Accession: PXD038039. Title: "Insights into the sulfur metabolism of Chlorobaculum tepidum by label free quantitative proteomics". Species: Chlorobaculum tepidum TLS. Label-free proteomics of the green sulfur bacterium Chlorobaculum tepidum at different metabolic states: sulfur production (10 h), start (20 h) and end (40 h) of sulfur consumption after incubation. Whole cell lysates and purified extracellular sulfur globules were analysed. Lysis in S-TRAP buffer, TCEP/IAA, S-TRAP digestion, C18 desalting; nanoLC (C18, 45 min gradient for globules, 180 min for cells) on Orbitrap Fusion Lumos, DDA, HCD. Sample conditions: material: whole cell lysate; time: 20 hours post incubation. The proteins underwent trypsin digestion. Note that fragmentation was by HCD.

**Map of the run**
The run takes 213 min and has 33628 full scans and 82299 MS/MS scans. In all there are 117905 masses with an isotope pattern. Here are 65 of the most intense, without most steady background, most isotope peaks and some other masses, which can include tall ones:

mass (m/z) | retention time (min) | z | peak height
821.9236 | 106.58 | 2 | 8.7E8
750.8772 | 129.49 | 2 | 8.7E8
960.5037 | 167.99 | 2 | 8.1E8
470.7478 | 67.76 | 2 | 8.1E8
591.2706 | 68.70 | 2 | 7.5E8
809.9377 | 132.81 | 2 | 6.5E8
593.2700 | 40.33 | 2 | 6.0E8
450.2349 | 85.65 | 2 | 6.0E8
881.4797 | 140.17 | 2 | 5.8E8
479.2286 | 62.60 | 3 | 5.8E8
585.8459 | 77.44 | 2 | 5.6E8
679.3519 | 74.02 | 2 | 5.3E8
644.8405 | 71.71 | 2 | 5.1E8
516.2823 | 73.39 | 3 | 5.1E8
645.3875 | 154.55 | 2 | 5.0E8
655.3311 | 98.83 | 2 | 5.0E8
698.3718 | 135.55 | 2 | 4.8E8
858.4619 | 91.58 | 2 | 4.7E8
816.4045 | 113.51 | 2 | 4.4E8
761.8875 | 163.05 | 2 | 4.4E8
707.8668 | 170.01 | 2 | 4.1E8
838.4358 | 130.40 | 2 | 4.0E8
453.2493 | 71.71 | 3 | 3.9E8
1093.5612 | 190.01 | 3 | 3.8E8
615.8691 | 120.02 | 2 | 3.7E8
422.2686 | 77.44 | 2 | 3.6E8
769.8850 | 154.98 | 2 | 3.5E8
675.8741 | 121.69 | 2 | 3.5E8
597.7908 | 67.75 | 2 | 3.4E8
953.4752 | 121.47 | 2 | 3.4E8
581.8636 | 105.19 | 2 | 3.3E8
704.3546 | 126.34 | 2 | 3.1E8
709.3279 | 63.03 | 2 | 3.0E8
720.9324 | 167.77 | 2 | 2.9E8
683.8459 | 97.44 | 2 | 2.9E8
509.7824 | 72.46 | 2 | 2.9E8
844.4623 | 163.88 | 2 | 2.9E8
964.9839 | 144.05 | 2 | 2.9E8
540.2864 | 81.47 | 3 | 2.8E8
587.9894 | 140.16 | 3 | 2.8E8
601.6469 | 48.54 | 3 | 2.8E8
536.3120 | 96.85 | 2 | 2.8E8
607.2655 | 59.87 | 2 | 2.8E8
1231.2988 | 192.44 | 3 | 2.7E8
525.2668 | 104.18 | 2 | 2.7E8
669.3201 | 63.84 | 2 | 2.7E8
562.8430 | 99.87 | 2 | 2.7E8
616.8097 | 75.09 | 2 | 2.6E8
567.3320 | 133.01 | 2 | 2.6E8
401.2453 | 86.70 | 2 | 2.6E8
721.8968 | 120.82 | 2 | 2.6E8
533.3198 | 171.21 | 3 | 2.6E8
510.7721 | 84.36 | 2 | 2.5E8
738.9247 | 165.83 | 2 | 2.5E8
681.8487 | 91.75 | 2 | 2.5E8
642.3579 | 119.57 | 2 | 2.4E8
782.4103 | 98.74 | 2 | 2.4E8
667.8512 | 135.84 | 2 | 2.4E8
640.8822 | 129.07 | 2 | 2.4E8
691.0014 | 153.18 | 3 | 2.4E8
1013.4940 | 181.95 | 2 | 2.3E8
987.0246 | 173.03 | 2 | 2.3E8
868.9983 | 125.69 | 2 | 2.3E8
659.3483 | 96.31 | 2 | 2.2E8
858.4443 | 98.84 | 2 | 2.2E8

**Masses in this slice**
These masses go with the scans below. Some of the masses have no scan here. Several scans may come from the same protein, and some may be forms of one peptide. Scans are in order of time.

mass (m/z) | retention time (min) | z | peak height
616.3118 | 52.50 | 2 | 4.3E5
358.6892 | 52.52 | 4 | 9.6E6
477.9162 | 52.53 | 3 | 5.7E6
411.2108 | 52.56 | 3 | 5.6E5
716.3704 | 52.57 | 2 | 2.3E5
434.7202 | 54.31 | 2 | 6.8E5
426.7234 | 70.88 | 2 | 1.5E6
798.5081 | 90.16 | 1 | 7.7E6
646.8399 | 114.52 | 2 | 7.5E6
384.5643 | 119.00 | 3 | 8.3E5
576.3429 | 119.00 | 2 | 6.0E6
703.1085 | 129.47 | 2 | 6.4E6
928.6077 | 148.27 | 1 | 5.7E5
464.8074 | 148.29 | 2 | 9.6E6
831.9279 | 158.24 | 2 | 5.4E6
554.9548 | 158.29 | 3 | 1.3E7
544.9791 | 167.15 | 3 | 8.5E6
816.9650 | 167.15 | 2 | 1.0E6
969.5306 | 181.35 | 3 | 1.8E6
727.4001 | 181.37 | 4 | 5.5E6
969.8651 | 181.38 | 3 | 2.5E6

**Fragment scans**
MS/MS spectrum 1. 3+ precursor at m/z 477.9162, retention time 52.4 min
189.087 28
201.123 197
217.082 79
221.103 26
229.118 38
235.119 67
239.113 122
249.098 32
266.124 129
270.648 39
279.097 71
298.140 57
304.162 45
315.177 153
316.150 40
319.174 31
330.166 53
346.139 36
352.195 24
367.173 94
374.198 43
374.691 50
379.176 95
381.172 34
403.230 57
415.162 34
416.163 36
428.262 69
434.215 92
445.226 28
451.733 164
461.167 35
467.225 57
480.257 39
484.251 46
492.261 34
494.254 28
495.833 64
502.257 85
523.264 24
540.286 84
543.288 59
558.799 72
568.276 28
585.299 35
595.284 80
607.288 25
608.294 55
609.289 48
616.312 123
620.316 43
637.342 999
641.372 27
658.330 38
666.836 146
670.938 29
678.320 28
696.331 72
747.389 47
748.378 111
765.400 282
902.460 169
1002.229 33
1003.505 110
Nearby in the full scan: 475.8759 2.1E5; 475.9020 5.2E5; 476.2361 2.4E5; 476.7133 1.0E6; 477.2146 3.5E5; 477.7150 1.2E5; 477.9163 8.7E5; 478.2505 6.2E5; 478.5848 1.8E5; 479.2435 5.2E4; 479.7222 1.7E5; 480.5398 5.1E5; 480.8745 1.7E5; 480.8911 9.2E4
Hits:
- VTDLTHQPHVER - 99%
Protein: Acetolactate synthase small subunit (ilvN, Q8KER6)
What each peak is: 189.09: internal TD-CO; 201.12: b2; 217.08: internal TD; 221.10: internal TH-H2O; 229.12: internal DL; 235.12: internal PH; 239.11: internal TH; 266.12: internal HQ; 270.65: y4²⁺; 298.14: b3-H2O; 304.16: y2; 316.15: b3; 319.17: y5²⁺; 330.17: internal TDL; 352.20: internal LTH; 367.17: internal THQ; 374.20: y6-H2O²⁺; 374.69: y6-NH3²⁺; 403.23: y3; 451.73: y7²⁺; 467.23: internal DLTH; 480.26: internal LTHQ; 502.26: y8²⁺; 523.26: y4-NH3; 540.29: y4; 558.80: y9²⁺; 616.31: y10²⁺; 620.32: y5-NH3; 637.34: y5; 666.84: y11²⁺; 747.39: y6-H2O; 748.38: y6-NH3; 765.40: y6; 902.46: y7; 1003.51: y8

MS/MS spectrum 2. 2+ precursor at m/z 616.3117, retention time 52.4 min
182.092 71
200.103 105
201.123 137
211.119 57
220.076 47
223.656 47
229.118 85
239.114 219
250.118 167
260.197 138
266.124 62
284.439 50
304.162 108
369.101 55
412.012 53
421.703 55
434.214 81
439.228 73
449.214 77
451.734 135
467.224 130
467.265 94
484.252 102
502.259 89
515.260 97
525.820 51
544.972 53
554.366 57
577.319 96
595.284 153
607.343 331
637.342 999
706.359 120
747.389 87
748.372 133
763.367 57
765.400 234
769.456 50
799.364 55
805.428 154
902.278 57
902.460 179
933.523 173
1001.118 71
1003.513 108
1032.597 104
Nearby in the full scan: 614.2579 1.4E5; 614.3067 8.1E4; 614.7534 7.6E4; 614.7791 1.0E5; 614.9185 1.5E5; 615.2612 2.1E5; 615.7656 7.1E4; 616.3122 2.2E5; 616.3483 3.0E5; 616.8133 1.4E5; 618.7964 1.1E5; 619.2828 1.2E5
Compared with scan 1, this peptide measures about 200.12 Da lighter. The peaks in common include that scan's y2, y5, y6, y7, y7²⁺, y8 and y8²⁺.
Hits:
- DLTHQPHVER - 99%
Protein: Acetolactate synthase small subunit (ilvN, Q8KER6)
What each peak is: 201.12: a2; 211.12: internal TH-CO; 229.12: b2; 239.11: internal TH; 266.12: internal HQ; 304.16: y2; 439.23: a4; 449.21: b4-H2O; 451.73: y7²⁺; 467.22: b4; 502.26: y8²⁺; 595.28: b5; 637.34: y5; 747.39: y6-H2O; 748.37: y6-NH3; 765.40: y6; 902.46: y7; 1003.51: y8

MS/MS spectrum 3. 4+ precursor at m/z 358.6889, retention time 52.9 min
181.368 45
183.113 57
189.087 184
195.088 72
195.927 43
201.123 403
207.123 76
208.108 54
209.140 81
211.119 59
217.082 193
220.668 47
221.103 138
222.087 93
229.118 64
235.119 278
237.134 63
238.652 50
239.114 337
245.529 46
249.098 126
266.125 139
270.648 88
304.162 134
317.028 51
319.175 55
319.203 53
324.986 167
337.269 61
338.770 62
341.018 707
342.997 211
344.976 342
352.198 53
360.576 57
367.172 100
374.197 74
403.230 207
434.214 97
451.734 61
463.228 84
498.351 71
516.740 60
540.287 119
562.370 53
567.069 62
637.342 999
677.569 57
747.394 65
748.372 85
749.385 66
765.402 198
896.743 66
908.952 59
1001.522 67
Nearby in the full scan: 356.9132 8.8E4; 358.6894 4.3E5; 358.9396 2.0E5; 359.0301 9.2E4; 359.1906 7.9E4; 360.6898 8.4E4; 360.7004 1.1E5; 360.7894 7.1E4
Same neutral mass as scan 1, in a different charge state. Recurring here: scan 1's y2, y3, y4, y4²⁺, y5, y5²⁺, y6 and y7²⁺.
Hits:
- VTDLTHQPHVER - 99%
Protein: Acetolactate synthase small subunit (ilvN, Q8KER6)
What each peak is: 183.11: b2-H2O; 201.12: b2; 270.65: y4²⁺; 304.16: y2; 319.18: y5²⁺; 352.20: internal LTH; 367.17: internal THQ; 374.20: y6-H2O²⁺; 403.23: y3; 451.73: y7²⁺; 463.23: internal PHVE; 540.29: y4; 637.34: y5; 747.39: y6-H2O; 748.37: y6-NH3; 765.40: y6

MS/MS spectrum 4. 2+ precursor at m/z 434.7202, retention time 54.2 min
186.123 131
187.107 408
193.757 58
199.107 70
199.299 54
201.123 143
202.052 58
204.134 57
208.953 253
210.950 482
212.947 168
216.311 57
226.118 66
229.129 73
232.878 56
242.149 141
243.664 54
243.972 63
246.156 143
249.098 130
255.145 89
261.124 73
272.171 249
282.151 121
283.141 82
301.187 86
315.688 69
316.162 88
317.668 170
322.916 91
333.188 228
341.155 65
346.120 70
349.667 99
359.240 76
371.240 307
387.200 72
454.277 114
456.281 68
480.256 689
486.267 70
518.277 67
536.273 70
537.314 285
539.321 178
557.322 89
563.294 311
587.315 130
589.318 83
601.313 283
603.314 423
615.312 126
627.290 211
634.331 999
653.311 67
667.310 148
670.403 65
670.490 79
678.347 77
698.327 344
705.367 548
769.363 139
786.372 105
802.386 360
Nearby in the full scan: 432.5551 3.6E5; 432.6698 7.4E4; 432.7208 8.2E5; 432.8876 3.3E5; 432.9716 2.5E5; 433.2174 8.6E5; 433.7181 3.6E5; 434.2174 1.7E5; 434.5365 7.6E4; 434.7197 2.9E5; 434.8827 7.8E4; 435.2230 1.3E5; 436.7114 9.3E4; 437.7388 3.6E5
Hits:
- VAAM[+15.9949]FSAR - 99%
Protein: Acetolactate synthase small subunit (ilvN, Q8KER6)
What each peak is: 229.13: y2-NH3; 242.15: b3; 246.16: y2; 316.16: y3-NH3; 317.67: y6-CH4SO²⁺; 333.19: y3; 341.16: y6-NH3²⁺; 349.67: y6²⁺; 480.26: y4; 563.29: y5-CH4SO; 627.29: y5; 634.33: y6-CH4SO; 698.33: y6; 705.37: y7-CH4SO; 769.36: y7

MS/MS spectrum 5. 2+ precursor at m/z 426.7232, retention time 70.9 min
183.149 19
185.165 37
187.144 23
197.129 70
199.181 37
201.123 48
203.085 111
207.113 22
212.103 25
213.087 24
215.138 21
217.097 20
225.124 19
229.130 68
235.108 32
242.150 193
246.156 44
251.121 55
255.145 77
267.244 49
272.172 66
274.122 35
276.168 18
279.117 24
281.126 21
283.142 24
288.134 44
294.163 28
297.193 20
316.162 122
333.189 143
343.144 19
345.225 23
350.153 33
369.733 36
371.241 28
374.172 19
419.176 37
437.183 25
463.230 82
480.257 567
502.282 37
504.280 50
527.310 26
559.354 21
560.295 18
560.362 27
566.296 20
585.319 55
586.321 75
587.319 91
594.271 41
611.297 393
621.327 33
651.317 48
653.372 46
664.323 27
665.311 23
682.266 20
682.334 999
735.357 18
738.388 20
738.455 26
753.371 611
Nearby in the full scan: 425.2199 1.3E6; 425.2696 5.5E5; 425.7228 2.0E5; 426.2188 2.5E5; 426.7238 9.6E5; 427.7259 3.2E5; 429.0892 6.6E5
Compared with scan 4, this peptide measures about 15.99 Da lighter. The peaks in common include that scan's b3, y2, y3 and y4. Moved by the same mass: that scan's y5 to 611.30, y6 to 682.33, y7 to 753.37.
Hits:
- VAAMFSAR - 99%
Protein: Acetolactate synthase small subunit (ilvN, Q8KER6)
What each peak is: 203.09: internal AM; 207.11: internal FS-CO; 217.10: internal FS-H2O; 229.13: y2-NH3; 235.11: internal FS; 242.15: b3; 246.16: y2; 251.12: internal MF-CO; 274.12: internal AAM; 279.12: internal MF; 316.16: y3-NH3; 333.19: y3; 350.15: internal AMF; 437.18: internal AMFS; 463.23: y4-NH3; 480.26: y4; 594.27: y5-NH3; 611.30: y5; 664.32: y6-H2O; 665.31: y6-NH3; 682.33: y6; 735.36: y7-H2O; 753.37: y7

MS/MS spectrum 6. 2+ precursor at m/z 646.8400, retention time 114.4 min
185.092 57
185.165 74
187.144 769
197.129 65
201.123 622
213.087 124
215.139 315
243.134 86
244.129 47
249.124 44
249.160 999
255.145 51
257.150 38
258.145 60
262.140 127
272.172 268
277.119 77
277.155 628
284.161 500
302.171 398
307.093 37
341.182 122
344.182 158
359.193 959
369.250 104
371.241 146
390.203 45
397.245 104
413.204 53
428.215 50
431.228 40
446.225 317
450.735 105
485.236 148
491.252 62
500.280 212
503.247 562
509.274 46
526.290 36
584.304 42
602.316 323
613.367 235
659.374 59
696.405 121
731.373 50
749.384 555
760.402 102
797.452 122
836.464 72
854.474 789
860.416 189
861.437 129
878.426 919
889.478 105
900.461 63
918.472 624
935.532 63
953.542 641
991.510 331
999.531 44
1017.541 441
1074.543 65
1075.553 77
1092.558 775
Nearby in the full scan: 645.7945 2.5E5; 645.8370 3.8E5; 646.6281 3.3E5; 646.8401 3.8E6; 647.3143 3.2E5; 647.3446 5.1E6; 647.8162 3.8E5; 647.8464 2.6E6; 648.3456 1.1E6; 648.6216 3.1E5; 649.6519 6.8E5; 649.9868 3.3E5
Hits:
- SITIEFVGSPDK - 99%
Protein: Acetolactate synthase small subunit (ilvN, Q8KER6)
What each peak is: 185.09: internal SP; 187.14: internal IT-CO; 197.13: internal IT-H2O; 201.12: b2; 213.09: internal PD; 215.14: internal IT; 243.13: internal IE; 244.13: y2-H2O; 249.12: internal EF-CO; 262.14: y2; 277.12: internal EF; 284.16: b3-H2O; 302.17: b3; 341.18: y3-H2O; 344.18: internal TIE; 359.19: y3; 390.20: internal IEF; 397.25: b4-H2O; 428.22: y4-H2O; 446.23: y4; 485.24: y5-H2O; 491.25: internal TIEF; 503.25: y5; 526.29: b5-H2O; 584.30: y6-H2O; 602.32: y6; 731.37: y7-H2O; 749.38: y7; 860.42: y8-H2O; 878.43: y8; 991.51: y9; 1074.54: y10-H2O; 1075.55: y10-H2O+i; 1092.56: y10
Probable second peptide in the scan: YLVGTM[+15.9949]IEVPR (2+), giving 272.17: y2; 277.16: b2; 371.24: y3; 500.28: y4; 613.37: y5; 760.40: y6; 918.47: y8; 1017.54: y9

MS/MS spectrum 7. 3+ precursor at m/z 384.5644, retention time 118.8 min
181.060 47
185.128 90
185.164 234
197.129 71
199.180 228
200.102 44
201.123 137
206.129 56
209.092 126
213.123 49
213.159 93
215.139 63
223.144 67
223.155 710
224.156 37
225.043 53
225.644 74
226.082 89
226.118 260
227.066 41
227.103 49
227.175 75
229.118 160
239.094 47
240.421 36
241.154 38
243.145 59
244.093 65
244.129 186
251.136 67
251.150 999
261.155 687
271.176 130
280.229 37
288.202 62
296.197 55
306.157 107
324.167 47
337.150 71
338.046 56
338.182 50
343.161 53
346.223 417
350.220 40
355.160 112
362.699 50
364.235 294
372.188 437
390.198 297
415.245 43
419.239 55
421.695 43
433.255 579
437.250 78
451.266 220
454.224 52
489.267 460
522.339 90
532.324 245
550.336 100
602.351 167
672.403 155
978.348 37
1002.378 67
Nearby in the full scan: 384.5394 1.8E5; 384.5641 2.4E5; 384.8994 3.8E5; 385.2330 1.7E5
Hits:
- HLISVLVENK - 99%
Protein: Acetolactate synthase small subunit (ilvN, Q8KER6)
What each peak is: 185.16: internal VL-CO; 199.18: internal LI-CO; 201.12: internal IS; 213.16: internal VL; 223.16: a2; 224.16: a2+i; 226.08: internal EN-H2O; 227.18: internal LI; 229.12: internal VE; 243.15: y2-H2O; 244.09: internal EN; 244.13: y2-NH3; 251.15: b2; 261.16: y2; 343.16: internal VEN; 346.22: b3-H2O; 364.24: b3; 372.19: y3-H2O; 390.20: y3; 433.26: b4-H2O; 451.27: b4; 489.27: y4; 522.34: a5; 532.32: b5-H2O; 550.34: b5; 602.35: y5

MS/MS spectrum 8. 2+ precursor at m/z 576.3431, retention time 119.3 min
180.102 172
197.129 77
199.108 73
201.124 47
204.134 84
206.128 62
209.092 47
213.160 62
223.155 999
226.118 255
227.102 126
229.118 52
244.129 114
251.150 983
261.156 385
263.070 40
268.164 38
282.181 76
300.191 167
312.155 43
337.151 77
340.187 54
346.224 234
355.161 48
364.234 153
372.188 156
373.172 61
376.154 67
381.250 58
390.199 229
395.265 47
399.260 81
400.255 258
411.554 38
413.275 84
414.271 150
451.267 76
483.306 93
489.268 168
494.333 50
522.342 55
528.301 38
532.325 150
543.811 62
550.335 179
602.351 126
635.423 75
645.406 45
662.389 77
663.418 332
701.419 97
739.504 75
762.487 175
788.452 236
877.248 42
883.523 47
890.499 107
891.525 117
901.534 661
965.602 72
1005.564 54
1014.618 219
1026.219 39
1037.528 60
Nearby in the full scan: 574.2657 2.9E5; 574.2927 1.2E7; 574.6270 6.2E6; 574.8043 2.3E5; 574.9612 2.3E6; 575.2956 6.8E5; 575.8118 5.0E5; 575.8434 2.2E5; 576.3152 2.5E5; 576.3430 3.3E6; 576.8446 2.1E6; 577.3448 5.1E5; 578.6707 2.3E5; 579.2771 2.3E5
Same neutral mass as scan 7, in a different charge state. The peaks in common include that scan's b2, b3, b4, b5, y2, y3, y4 and y5.
Hits:
- HLISVLVENK - 99%
Protein: Acetolactate synthase small subunit (ilvN, Q8KER6)
What each peak is: 201.12: internal IS; 213.16: internal VL; 223.16: a2; 229.12: internal VE; 244.13: y2-NH3; 251.15: b2; 261.16: y2; 282.18: internal ISV-H2O; 300.19: internal ISV; 346.22: b3-H2O; 364.23: b3; 372.19: y3-H2O; 373.17: y3-NH3; 390.20: y3; 399.26: internal SVLV; 413.28: internal LISV; 451.27: b4; 489.27: y4; 522.34: a5; 532.33: b5-H2O; 550.34: b5; 602.35: y5; 635.42: a6; 645.41: b6-H2O; 663.42: b6; 701.42: y6; 762.49: b7; 788.45: y7; 883.52: y8-H2O; 891.53: b8; 901.53: y8; 1005.56: b9; 1014.62: y9
Probable second peptide in the scan: IM[+15.9949]DIFTPIGK (2+), giving 204.13: y2; 376.15: b3; 414.27: y4; 662.39: y6; 890.50: y8; 1037.53: y9

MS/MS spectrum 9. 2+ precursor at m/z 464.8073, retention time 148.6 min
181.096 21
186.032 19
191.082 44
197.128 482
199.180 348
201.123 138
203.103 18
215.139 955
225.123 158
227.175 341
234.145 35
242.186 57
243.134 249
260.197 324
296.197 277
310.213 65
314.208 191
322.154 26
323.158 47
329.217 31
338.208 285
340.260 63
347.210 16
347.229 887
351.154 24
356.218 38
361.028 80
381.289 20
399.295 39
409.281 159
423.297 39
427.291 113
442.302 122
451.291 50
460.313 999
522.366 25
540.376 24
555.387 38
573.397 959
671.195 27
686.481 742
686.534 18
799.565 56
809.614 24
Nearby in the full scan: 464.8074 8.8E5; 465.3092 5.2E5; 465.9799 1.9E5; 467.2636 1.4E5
Hits:
- ELLLLSLK - 99%
Protein: Acetolactate synthase small subunit (ilvN, Q8KER6)
What each peak is: 199.18: internal LL-CO; 201.12: internal LS; 215.14: a2; 225.12: b2-H2O; 227.18: internal LL; 242.19: y2-H2O; 243.13: b2; 260.20: y2; 296.20: internal LLS-H2O; 314.21: internal LLS; 329.22: y3-H2O; 338.21: b3-H2O; 340.26: internal LLL; 347.23: y3; 356.22: b3; 427.29: internal LLLS; 442.30: y4-H2O; 451.29: b4-H2O; 460.31: y4; 555.39: y5-H2O; 573.40: y5; 686.48: y6; 799.57: y7

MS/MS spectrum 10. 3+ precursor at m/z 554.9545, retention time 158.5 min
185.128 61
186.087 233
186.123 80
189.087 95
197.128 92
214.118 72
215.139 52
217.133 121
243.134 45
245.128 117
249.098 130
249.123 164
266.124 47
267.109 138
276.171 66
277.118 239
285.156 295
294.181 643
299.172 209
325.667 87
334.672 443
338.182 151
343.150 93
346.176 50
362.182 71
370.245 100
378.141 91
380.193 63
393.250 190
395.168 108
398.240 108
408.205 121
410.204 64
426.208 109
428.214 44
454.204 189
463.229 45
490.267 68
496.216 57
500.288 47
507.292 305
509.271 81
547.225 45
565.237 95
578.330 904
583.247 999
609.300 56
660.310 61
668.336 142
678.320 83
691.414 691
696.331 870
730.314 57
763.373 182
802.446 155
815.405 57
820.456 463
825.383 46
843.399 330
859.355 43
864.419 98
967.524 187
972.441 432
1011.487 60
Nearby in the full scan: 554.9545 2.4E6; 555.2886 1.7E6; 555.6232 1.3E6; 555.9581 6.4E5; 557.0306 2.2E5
Hits:
- STQHEIFELANVFK - 99%
Protein: Acetolactate synthase small subunit (ilvN, Q8KER6)
What each peak is: 185.13: internal LA; 186.09: internal AN; 186.12: internal NV-CO; 189.09: b2; 197.13: y3²⁺; 214.12: internal NV; 215.14: internal EI-CO; 243.13: internal EI; 249.10: internal HE-H2O; 249.12: internal FE-CO; 266.12: internal QH; 267.11: internal HE; 276.17: y2-H2O; 277.12: internal FE; 285.16: internal ANV; 294.18: y2; 299.17: internal LAN; 362.18: internal HEI-H2O; 380.19: internal HEI; 393.25: y3; 395.17: internal QHE; 398.24: internal LANV; 426.21: a4; 428.21: internal ELAN; 454.20: b4; 490.27: y4-NH3; 496.22: internal TQHE; 507.29: y4; 565.24: b5-H2O; 578.33: y5; 583.25: b5; 668.34: a6; 678.32: b6-H2O; 691.41: y6; 696.33: b6; 802.45: y7-H2O; 815.41: a7; 820.46: y7; 825.38: b7-H2O; 843.40: b7; 967.52: y8; 972.44: b8

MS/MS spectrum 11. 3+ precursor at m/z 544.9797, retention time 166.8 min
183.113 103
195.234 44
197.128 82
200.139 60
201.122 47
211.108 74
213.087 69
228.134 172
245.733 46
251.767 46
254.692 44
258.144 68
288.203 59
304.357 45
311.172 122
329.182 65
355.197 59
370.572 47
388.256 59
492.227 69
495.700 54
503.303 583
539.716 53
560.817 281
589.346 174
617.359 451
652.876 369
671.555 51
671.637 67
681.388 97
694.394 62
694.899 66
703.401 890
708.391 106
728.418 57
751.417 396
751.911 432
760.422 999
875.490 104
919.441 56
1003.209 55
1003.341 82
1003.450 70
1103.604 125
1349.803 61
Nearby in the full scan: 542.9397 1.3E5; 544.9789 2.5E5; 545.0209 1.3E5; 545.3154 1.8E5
Hits:
- INTAIDLFRPFGIR - 99%
Protein: Acetolactate synthase small subunit (ilvN, Q8KER6)
What each peak is: 200.14: a2; 211.11: b2-NH3; 228.13: b2; 288.20: y2; 311.17: b3-H2O; 329.18: b3; 503.30: y8²⁺; 560.82: y9²⁺; 589.35: y5; 617.36: y10²⁺; 652.88: y11²⁺; 694.39: y12-H2O²⁺; 694.90: y12-H2O²⁺+i; 703.40: y12²⁺; 728.42: y6-NH3; 751.42: y13-H2O²⁺; 751.91: y13-NH3²⁺; 760.42: y13²⁺; 875.49: y7-NH3; 1103.60: y9-NH3

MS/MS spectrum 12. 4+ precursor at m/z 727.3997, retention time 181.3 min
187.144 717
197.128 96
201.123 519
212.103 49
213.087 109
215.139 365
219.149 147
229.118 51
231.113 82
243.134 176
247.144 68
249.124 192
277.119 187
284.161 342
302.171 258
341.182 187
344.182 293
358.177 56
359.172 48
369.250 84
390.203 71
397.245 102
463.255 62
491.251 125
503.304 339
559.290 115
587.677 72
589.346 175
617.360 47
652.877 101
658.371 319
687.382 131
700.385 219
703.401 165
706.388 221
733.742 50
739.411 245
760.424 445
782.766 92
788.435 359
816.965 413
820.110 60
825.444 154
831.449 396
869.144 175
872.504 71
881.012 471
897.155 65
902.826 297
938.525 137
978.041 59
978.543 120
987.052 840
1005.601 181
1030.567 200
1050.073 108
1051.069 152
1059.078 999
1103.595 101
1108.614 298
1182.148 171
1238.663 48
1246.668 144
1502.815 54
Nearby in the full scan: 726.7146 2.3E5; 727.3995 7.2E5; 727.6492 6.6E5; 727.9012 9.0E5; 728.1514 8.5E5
Relative to scan 11, the neutral mass is about 1273.65 Da heavier. Recurring here: that scan's y5, y8²⁺, y10²⁺, y11²⁺, y12²⁺ and y13²⁺.
Hits:
- SITIEFVGSPDKINTAIDLFRPFGIR - 99%
Protein: Acetolactate synthase small subunit (ilvN, Q8KER6)
What each peak is: 187.14: internal IT-CO; 197.13: internal IT-H2O; 201.12: b2; 213.09: internal PD; 215.14: internal IT; 219.15: internal FV-CO; 229.12: internal ID; 243.13: internal IE; 247.14: internal FV; 249.12: internal EF-CO; 277.12: internal EF; 284.16: b3-H2O; 302.17: b3; 341.18: internal PDK; 344.18: internal TIE; 390.20: internal IEF; 397.25: b4-H2O; 491.25: internal TIEF; 503.30: y8²⁺; 587.68: y15³⁺; 589.35: y5; 617.36: y10²⁺; 652.88: y11²⁺; 658.37: y17³⁺; 687.38: y18³⁺; 703.40: y12²⁺; 706.39: y19³⁺; 739.41: y20³⁺; 760.42: y13²⁺; 788.44: y21³⁺; 816.97: y14²⁺; 831.45: y22³⁺; 869.14: y23³⁺; 872.50: y15-NH3²⁺; 881.01: y15²⁺; 902.83: y24³⁺; 938.53: y16²⁺; 978.04: y17-H2O²⁺; 978.54: y17-NH3²⁺; 987.05: y17²⁺; 1005.60: y8; 1030.57: y18²⁺; 1050.07: y19-H2O²⁺; 1059.08: y19²⁺; 1103.60: y9-NH3; 1108.61: y20²⁺; 1182.15: y21²⁺; 1246.67: y22²⁺; 1502.82: y13-NH3

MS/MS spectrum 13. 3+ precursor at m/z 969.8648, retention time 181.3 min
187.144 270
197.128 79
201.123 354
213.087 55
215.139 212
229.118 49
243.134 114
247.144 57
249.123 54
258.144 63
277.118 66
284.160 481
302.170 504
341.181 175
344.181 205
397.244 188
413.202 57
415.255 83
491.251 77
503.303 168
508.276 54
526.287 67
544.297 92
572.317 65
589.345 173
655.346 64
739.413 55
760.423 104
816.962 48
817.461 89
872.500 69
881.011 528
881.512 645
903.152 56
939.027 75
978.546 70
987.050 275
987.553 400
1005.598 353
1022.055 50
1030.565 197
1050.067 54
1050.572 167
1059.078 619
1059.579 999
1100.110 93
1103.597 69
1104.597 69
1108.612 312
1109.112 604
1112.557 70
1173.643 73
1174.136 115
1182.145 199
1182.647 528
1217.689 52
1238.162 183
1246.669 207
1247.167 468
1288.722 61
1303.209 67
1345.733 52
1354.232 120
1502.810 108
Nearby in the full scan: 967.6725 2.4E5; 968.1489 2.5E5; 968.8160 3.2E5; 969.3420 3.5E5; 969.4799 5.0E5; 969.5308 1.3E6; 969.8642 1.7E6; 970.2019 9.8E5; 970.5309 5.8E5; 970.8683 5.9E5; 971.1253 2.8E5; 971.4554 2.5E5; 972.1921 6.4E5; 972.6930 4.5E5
Hits:
- SITIEFVGSPDKINTAIDLFRPFGIR at M+1 - 99%
Protein: Acetolactate synthase small subunit (ilvN, Q8KER6)
What each peak is: 187.14: internal IT-CO; 197.13: internal IT-H2O; 201.12: b2; 213.09: internal PD; 215.14: internal IT; 229.12: internal ID; 243.13: internal IE; 247.14: internal FV; 249.12: internal EF-CO; 277.12: internal EF; 284.16: b3-H2O; 302.17: b3; 341.18: internal PDK; 344.18: internal TIE; 397.24: b4-H2O; 415.26: b4; 491.25: internal TIEF; 503.30: y8²⁺; 526.29: b5-H2O; 544.30: b5; 572.32: y5-NH3; 589.35: y5; 760.42: y13²⁺; 816.96: y14²⁺; 817.46: y14²⁺+i; 872.50: y15-NH3²⁺; 881.01: y15²⁺; 881.51: y15²⁺+i; 978.55: y17-NH3²⁺; 987.05: y17²⁺; 987.55: y17²⁺+i; 1005.60: y8; 1022.06: y18-NH3²⁺; 1030.57: y18²⁺; 1050.07: y19-H2O²⁺; 1050.57: y19-NH3²⁺; 1059.08: y19²⁺; 1059.58: y19²⁺+i; 1103.60: y9-NH3; 1104.60: y9-NH3+i; 1108.61: y20²⁺; 1109.11: y20²⁺+i; 1173.64: y21-NH3²⁺; 1174.14: y21-NH3²⁺+i; 1182.15: y21²⁺; 1182.65: y21²⁺+i; 1238.16: y22-NH3²⁺; 1246.67: y22²⁺; 1247.17: y22²⁺+i; 1303.21: y23²⁺; 1502.81: y13-NH3

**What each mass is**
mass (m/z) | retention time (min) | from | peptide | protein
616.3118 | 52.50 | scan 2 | DLTHQPHVER | ilvN
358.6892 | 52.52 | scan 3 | VTDLTHQPHVER | ilvN
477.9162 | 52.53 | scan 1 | VTDLTHQPHVER | ilvN
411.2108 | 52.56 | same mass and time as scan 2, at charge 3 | DLTHQPHVER | ilvN
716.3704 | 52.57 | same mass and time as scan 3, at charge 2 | VTDLTHQPHVER | ilvN
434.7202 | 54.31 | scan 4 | VAAM[+15.9949]FSAR | ilvN
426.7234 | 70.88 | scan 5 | VAAMFSAR | ilvN
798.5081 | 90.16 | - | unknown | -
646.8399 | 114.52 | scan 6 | SITIEFVGSPDK | ilvN
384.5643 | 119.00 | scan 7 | HLISVLVENK | ilvN
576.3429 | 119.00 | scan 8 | HLISVLVENK | ilvN
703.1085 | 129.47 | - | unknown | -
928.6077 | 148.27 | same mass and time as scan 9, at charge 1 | ELLLLSLK | ilvN
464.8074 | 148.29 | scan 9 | ELLLLSLK | ilvN
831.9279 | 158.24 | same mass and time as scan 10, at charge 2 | STQHEIFELANVFK | ilvN
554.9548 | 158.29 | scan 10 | STQHEIFELANVFK | ilvN
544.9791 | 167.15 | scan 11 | INTAIDLFRPFGIR | ilvN
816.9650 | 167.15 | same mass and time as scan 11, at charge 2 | INTAIDLFRPFGIR | ilvN
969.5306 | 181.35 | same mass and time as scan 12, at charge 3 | SITIEFVGSPDKINTAIDLFRPFGIR | ilvN
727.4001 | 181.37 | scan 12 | SITIEFVGSPDKINTAIDLFRPFGIR | ilvN
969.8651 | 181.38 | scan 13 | SITIEFVGSPDKINTAIDLFRPFGIR at M+1 | ilvN

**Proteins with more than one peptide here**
- Scans 1, 2, 3, 4, 5, 6, 7, 8, 9, 10, 11, 12 and 13: 9 peptides of Acetolactate synthase small subunit (ilvN, Q8KER6). These scans cover residues 3-12, 19-26, 73-92, 96-109 and 119-144 of its 159 residues.